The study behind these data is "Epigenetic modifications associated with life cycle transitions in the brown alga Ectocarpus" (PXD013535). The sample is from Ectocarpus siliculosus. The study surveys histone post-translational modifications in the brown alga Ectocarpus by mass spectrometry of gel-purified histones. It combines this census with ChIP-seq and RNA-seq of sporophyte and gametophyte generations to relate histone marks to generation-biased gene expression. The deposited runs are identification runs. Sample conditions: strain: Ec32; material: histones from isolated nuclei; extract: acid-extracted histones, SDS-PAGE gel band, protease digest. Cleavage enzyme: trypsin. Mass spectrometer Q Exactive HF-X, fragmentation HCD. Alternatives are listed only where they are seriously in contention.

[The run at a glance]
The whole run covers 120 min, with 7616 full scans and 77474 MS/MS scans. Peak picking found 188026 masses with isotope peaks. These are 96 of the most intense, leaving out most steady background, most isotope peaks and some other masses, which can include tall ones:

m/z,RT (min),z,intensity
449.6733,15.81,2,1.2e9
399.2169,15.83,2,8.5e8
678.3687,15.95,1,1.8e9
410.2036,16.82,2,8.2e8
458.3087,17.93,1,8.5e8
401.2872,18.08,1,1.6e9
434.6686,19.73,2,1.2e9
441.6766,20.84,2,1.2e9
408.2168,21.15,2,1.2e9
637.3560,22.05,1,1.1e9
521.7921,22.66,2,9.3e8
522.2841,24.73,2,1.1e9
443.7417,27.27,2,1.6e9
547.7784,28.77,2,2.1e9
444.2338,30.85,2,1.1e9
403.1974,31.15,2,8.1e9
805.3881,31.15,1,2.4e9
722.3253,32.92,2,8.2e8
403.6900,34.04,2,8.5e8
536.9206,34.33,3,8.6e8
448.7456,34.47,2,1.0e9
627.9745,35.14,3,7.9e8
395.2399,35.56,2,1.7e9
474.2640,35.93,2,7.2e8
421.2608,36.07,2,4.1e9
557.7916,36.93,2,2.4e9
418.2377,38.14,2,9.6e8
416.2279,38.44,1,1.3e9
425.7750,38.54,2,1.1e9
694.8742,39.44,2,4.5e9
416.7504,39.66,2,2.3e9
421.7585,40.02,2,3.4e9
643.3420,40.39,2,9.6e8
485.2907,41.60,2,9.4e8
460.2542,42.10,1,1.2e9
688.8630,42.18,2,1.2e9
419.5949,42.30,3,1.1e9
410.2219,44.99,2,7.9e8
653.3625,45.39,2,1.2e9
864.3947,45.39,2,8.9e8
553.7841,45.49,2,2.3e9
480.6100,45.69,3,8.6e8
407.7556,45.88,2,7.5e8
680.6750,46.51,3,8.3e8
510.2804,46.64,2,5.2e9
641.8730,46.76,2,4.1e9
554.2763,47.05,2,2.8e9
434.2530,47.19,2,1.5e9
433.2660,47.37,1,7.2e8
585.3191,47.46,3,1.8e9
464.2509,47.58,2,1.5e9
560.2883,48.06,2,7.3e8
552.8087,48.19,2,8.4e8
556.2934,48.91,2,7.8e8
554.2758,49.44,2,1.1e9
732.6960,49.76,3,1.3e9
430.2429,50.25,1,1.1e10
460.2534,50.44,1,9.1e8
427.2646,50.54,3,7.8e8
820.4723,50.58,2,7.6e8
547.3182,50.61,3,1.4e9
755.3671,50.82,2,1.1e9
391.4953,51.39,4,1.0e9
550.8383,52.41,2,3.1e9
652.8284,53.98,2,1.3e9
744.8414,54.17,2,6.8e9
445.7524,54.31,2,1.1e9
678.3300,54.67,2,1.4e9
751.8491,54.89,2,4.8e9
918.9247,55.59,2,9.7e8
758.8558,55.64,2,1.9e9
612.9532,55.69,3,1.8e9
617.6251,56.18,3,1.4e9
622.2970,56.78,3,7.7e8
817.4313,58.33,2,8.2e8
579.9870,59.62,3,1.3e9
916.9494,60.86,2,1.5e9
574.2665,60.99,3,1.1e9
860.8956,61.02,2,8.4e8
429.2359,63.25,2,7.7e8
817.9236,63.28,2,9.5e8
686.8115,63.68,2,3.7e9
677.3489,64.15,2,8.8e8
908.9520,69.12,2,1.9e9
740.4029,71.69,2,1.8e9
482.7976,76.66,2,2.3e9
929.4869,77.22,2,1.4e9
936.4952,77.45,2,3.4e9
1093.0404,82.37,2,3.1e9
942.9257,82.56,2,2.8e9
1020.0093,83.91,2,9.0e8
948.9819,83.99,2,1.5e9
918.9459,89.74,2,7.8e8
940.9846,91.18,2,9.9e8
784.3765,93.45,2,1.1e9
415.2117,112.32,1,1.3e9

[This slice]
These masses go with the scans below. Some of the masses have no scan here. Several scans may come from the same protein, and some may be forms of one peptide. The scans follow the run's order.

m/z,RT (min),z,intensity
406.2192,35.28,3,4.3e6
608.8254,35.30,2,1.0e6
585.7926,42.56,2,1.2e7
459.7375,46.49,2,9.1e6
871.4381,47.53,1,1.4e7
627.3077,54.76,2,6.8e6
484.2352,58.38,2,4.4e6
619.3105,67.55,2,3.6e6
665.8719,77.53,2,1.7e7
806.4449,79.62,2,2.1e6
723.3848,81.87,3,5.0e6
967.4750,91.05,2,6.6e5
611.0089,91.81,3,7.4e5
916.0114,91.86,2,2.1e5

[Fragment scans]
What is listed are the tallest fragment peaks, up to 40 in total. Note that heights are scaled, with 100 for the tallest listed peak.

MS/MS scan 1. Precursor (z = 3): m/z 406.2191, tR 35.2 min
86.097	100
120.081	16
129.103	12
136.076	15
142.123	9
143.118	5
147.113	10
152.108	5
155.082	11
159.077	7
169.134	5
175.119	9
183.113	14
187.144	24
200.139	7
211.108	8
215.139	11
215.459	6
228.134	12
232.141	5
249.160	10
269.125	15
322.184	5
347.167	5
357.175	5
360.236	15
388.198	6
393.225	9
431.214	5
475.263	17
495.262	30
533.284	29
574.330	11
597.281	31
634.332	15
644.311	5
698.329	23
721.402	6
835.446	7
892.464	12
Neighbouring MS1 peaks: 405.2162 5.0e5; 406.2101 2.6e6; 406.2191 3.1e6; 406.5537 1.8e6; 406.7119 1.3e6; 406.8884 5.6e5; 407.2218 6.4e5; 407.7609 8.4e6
Peaks accounted for: 147.113 -> y1 +K; 360.236 -> y3 +GR; 475.263 -> y4 +D; 574.330 -> y5 +V; 721.402 -> y6 +F; 835.446 -> y7 +N; 892.464 -> y8 +G; 495.262 -> y9^2 +P; 228.134 -> b2 +IN; 129.103 -> y1-18; 211.108 -> b2-17; 200.139 -> a2; 155.082 -> int. PG; 269.125 -> int. NPG; 86.097 -> imm L/I; 120.081 -> imm F
What it could be:
1. INPGNFVDGRK | high, 99%

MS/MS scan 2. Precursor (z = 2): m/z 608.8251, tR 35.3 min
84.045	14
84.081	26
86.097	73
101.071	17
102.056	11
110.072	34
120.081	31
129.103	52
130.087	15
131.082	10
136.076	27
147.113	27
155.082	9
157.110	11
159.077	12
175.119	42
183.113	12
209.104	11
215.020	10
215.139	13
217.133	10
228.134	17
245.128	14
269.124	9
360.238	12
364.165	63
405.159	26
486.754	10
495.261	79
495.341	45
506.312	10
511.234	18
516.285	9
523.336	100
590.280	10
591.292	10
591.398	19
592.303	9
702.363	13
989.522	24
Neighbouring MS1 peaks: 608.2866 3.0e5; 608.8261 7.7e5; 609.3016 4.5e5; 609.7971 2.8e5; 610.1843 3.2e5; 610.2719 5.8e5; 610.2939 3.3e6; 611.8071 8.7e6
The same neutral mass as scan 1, at another charge and at about the same time. Recurring here: that scan's b2, y1, y3 and y9^2.
Peaks accounted for: 147.113 -> y1 +K; 360.238 -> y3 +GR; 989.522 -> y9; 495.261 -> y9^2; 228.134 -> b2 +IN; 129.103 -> y1-18; 130.087 -> y1-17; 486.754 -> y9-17^2; 269.124 -> int. NPG; 84.081 -> imm K-17; 86.097 -> imm L/I; 120.081 -> imm F
What it could be:
1. INPGNFVDGRK | fairly high, 90%

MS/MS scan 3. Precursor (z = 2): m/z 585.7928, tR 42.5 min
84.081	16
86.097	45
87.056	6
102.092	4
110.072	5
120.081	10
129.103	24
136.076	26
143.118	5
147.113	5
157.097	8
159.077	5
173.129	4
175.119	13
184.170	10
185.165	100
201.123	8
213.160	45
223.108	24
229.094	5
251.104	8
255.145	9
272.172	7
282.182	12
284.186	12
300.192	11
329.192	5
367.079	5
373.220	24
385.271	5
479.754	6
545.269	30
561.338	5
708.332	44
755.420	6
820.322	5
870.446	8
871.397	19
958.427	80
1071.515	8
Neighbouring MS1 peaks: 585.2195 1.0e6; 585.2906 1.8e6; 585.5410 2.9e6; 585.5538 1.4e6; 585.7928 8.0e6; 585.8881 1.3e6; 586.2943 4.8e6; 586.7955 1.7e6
Peaks accounted for: 175.119 -> y1 +R; 272.172 -> y2 +P; 373.220 -> y3 +T; 545.269 -> y5 +GD; 708.332 -> y6 +Y; 871.397 -> y7 +Y; 958.427 -> y8 +S; 1071.515 -> y9 +L; 213.160 -> b2 +VL; 300.192 -> b3 +S; 255.145 -> y2-17; 282.182 -> b3-18; 185.165 -> a2; 173.129 -> int. LS-28; 201.123 -> int. LS; 223.108 -> int. SY-28; 251.104 -> int. SY; 86.097 -> imm L/I; 136.076 -> imm Y
What it could be:
1. VLSYYGDTPR | high, 99%

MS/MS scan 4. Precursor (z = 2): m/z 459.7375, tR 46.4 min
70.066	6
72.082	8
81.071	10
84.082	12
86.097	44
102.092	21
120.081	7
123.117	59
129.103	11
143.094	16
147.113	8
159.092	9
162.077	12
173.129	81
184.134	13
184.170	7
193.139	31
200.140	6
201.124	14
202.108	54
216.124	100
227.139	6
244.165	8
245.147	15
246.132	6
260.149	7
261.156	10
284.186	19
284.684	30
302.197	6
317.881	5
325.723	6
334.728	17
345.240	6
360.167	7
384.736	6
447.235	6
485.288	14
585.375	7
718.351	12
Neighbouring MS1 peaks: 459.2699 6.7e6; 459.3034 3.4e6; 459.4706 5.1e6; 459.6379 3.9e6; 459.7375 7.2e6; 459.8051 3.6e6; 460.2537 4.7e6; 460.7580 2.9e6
Peaks accounted for: 147.113 -> y1 +K; 261.156 -> y2 +N; 447.235 -> y3 +W; 718.351 -> y6 +GDV; 201.124 -> b2 +SL; 129.103 -> y1-18; 173.129 -> a2; 72.082 -> imm V; 84.082 -> imm K-17; 86.097 -> imm L/I; 159.092 -> imm W
What it could be:
1. SLGDVWNK | high, 98%

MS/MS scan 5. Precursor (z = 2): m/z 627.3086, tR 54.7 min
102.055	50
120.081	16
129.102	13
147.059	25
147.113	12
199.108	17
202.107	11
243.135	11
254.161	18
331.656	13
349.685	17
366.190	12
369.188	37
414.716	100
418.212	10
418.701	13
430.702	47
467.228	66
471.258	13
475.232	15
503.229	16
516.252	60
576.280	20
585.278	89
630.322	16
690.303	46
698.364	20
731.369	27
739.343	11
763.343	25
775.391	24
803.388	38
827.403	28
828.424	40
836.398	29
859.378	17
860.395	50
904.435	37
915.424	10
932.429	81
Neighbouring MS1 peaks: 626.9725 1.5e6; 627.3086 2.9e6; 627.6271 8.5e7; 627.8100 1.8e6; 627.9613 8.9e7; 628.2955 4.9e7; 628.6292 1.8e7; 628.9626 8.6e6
Peaks accounted for: 147.113 -> y1 +K; 129.102 -> y1-18; 585.278 -> b6-18; 102.055 -> imm E; 120.081 -> imm F
What it could be:
1. VAM(+15.99)DVAEVFEK | low, 60%

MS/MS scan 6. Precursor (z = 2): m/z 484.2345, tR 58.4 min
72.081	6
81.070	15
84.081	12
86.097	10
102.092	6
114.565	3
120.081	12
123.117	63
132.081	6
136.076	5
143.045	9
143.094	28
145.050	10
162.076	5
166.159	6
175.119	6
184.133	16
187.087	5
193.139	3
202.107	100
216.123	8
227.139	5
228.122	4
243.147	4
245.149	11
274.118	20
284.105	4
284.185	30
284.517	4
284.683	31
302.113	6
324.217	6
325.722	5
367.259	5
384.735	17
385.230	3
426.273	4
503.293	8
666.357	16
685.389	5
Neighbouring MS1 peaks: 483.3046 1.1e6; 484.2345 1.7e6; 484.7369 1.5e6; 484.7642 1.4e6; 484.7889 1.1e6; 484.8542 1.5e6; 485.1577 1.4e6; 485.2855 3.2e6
Peaks accounted for: 175.119 -> y1 +R; 503.293 -> y4 +TNL; 666.357 -> y5 +Y; 302.113 -> b2 +DW; 243.147 -> y4-18^2; 284.105 -> b2-18; 274.118 -> a2; 86.097 -> imm L/I; 136.076 -> imm Y
What it could be:
1. DWYTNLR | low, 60%

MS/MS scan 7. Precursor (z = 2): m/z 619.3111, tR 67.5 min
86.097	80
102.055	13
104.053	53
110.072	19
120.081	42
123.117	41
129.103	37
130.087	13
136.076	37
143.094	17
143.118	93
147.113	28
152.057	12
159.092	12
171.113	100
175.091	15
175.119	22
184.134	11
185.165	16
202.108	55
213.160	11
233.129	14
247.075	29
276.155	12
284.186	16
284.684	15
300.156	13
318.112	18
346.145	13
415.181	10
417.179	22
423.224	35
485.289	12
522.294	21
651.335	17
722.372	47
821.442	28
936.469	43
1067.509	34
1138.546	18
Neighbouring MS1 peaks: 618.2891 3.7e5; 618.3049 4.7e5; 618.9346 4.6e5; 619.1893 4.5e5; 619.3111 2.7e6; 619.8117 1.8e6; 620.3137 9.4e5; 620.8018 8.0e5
Peaks accounted for: 147.113 -> y1 +K; 276.155 -> y2 +E; 423.224 -> y3 +F; 522.294 -> y4 +V; 651.335 -> y5 +E; 722.372 -> y6 +A; 821.442 -> y7 +V; 936.469 -> y8 +D; 1067.509 -> y9 +M; 1138.546 -> y10 +A; 171.113 -> b2 +VA; 417.179 -> b4 +MD; 129.103 -> y1-18; 130.087 -> y1-17; 143.118 -> a2; 247.075 -> int. MD; 300.156 -> int. VAE; 318.112 -> int. AMD; 346.145 -> int. MDV; 415.181 -> int. DVAE; 102.055 -> imm E; 104.053 -> imm M; 120.081 -> imm F
What it could be:
1. VAMDVAEVFEK | high, 99%

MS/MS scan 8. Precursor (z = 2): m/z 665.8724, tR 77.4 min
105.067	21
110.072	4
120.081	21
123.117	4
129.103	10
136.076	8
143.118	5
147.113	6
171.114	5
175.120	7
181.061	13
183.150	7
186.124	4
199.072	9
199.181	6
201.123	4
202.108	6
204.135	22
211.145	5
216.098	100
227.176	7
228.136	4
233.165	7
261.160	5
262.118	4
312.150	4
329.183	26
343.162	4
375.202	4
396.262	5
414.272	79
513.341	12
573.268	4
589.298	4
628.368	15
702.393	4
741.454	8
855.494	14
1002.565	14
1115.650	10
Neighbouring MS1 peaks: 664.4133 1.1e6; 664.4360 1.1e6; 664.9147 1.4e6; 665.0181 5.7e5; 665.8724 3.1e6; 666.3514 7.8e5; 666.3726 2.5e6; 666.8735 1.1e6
Peaks accounted for: 147.113 -> y1 +K; 204.135 -> y2 +G; 414.272 -> y4 +PI; 513.341 -> y5 +V; 628.368 -> y6 +D; 741.454 -> y7 +I; 855.494 -> y8 +N; 1002.565 -> y9 +F; 1115.650 -> y10 +L; 216.098 -> b2 +SQ; 329.183 -> b3 +L; 129.103 -> y1-18; 186.124 -> y2-18; 396.262 -> y4-18; 199.072 -> b2-17; 573.268 -> b5-17; 143.118 -> int. IG-28; 171.114 -> int. IG; 183.150 -> int. PI-28; 211.145 -> int. PI; 228.136 -> int. NI; 233.165 -> int. LF-28; 261.160 -> int. LF; 262.118 -> int. FN; 343.162 -> int. NID; 375.202 -> int. LFN; 120.081 -> imm F
What it could be:
1. SQLFNIDVPIGK | high, 99%

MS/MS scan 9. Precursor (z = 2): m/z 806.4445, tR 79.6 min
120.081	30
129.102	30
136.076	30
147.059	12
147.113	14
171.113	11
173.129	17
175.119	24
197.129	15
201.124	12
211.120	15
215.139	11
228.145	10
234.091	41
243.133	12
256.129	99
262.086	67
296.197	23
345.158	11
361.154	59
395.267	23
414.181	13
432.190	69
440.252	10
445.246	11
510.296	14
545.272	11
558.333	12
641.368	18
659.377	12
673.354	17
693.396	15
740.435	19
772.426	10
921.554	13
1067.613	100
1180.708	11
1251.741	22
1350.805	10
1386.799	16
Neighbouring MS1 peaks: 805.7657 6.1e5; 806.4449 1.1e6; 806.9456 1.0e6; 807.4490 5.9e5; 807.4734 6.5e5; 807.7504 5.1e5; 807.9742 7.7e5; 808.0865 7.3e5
Peaks accounted for: 147.113 -> y1 +K; 510.296 -> y4 +TVY; 673.354 -> y5 +Y; 772.426 -> y6 +V; 1067.613 -> y9 +PVV; 1180.708 -> y10 +L; 1251.741 -> y11 +A; 1350.805 -> y12 +V; 262.086 -> b2 +SC(+71.04); 361.154 -> b3 +V; 432.190 -> b4 +A; 545.272 -> b5 +L; 129.102 -> y1-18; 414.181 -> b4-18; 234.091 -> a2; 171.113 -> int. VA; 173.129 -> int. TV-28; 197.129 -> int. PV; 201.124 -> int. TV; 296.197 -> int. PVV; 345.158 -> int. C(+71.04)VA; 395.267 -> int. PVVV; 659.377 -> int. PVVVYT; 136.076 -> imm Y
What it could be:
1. SC(+71.04)VALPVVVYTVYK | medium, 75%

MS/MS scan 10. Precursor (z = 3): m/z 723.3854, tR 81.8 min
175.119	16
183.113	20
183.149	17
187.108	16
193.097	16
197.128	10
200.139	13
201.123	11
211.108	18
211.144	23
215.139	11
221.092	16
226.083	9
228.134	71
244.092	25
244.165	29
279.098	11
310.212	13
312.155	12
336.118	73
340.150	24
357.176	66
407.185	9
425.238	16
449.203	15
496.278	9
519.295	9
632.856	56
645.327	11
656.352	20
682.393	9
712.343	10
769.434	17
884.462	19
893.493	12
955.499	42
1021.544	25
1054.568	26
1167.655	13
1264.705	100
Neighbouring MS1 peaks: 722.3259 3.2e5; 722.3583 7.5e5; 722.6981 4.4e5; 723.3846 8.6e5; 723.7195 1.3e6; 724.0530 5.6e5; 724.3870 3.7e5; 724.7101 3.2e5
Peaks accounted for: 244.165 -> y2 +PK; 519.295 -> y4 +FQ; 656.352 -> y5 +H; 769.434 -> y6 +I; 884.462 -> y7 +D; 955.499 -> y8 +A; 1054.568 -> y9 +V; 1167.655 -> y10 +L; 1264.705 -> y11 +P; 632.856 -> y11^2; 682.393 -> y12^2 +V; 228.134 -> b2 +LN; 357.176 -> b3 +E; 211.108 -> b2-17; 340.150 -> b3-17; 200.139 -> a2; 183.149 -> int. PL-28; 193.097 -> int. GY-28; 197.128 -> int. VP; 211.144 -> int. PL; 221.092 -> int. GY; 226.083 -> int. NE-18; 244.092 -> int. NE; 279.098 -> int. YD; 310.212 -> int. VPL; 312.155 -> int. DVP; 336.118 -> int. GYD; 425.238 -> int. DVPL; 449.203 -> int. LGYD; 496.278 -> int. PLVAD
What it could be:
1. LNELGYDVPLVADIHFQPK | high, 99%

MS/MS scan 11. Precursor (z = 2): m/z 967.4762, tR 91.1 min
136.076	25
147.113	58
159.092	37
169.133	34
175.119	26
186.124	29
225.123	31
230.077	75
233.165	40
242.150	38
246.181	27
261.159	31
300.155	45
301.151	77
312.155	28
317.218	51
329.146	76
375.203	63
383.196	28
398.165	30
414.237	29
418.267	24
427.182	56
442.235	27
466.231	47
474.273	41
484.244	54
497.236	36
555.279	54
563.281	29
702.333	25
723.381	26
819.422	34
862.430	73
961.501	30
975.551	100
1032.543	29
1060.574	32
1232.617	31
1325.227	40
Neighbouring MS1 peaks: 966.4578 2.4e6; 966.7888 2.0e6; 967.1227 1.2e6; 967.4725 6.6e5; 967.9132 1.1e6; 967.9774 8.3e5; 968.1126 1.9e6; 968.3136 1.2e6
Peaks accounted for: 147.113 -> y1 +K; 563.281 -> y4 +EWT; 862.430 -> y7 +GLE; 961.501 -> y8 +V; 1032.543 -> y9 +A; 1232.617 -> y11 +AE; 300.155 -> b3 +(+42.01)-TVG; 702.333 -> b7; 225.123 -> b2-18; 383.196 -> b4-18; 484.244 -> b5-18; 555.279 -> b6-18; 159.092 -> imm W
What it could be:
1. (+42.01)-TVGTTAEAEAVGLEEWTK | fairly high, 90%

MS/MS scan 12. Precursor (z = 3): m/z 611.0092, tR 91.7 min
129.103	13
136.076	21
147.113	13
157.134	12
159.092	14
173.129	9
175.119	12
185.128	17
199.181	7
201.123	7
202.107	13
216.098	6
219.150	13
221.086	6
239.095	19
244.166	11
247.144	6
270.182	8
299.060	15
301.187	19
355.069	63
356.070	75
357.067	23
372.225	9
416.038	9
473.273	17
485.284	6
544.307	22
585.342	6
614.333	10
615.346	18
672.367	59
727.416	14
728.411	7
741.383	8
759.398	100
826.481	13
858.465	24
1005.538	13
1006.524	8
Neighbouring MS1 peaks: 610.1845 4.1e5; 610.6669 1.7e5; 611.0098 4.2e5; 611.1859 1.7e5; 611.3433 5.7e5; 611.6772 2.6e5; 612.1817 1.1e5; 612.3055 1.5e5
Peaks accounted for: 147.113 -> y1 +K; 244.166 -> y2 +P; 301.187 -> y3 +G; 372.225 -> y4 +A; 473.273 -> y5 +T; 544.307 -> y6 +A; 615.346 -> y7 +A; 672.367 -> y8 +G; 759.398 -> y9 +S; 858.465 -> y10 +V; 1005.538 -> y11 +F; 185.128 -> b2 +LA; 585.342 -> b5 +LWT; 727.416 -> b7 +AA; 826.481 -> b8 +V; 129.103 -> y1-18; 741.383 -> y9-18; 157.134 -> a2; 216.098 -> int. SGA; 219.150 -> int. VF-28; 247.144 -> int. VF; 159.092 -> imm W
What it could be:
1. LALWTAAVFVSGAATAGPK | high, 99%

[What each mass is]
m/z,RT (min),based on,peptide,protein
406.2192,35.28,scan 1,INPGNFVDGRK,HDS
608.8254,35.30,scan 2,INPGNFVDGRK,HDS
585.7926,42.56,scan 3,VLSYYGDTPR,HDS
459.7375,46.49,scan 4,SLGDVWNK,Uncharacterized protein (D8LDV9)
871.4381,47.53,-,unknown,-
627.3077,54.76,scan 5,VAM(+15.99)DVAEVFEK (uncertain),"HDS, if the peptide is right"
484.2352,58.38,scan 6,DWYTNLR (uncertain),"Uncharacterized protein (D8LDV9), if the peptide is right"
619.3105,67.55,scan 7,VAMDVAEVFEK,HDS
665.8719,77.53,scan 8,SQLFNIDVPIGK,Uncharacterized protein (D8LDV9)
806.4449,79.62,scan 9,SC(+71.04)VALPVVVYTVYK (uncertain),"Uncharacterized protein (D8LDV9), if the peptide is right"
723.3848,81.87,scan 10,LNELGYDVPLVADIHFQPK,HDS
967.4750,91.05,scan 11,(+42.01)-TVGTTAEAEAVGLEEWTK,HDS
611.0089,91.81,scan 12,LALWTAAVFVSGAATAGPK,Uncharacterized protein (D8LDV9)
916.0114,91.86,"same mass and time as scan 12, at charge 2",LALWTAAVFVSGAATAGPK,Uncharacterized protein (D8LDV9)

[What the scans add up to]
- Scans 1, 2, 3, 7, 10 and 11: 5 peptides of 4-hydroxy-3-methylbut-2-en-1-yl diphosphate synthase (ferredoxin), chloroplastic (HDS, D7FRY5). These scans cover residues 2-19, 99-128, 131-141 and 192-201 of its 695 residues. Scan 5 may belong here too.
- Scans 4, 8 and 12: 3 peptides of Uncharacterized protein (Esi_0126_0082, D8LDV9). These scans cover residues 136-154, 160-171 and 229-236 of its 300 residues. Scans 6 and 9 may belong here too.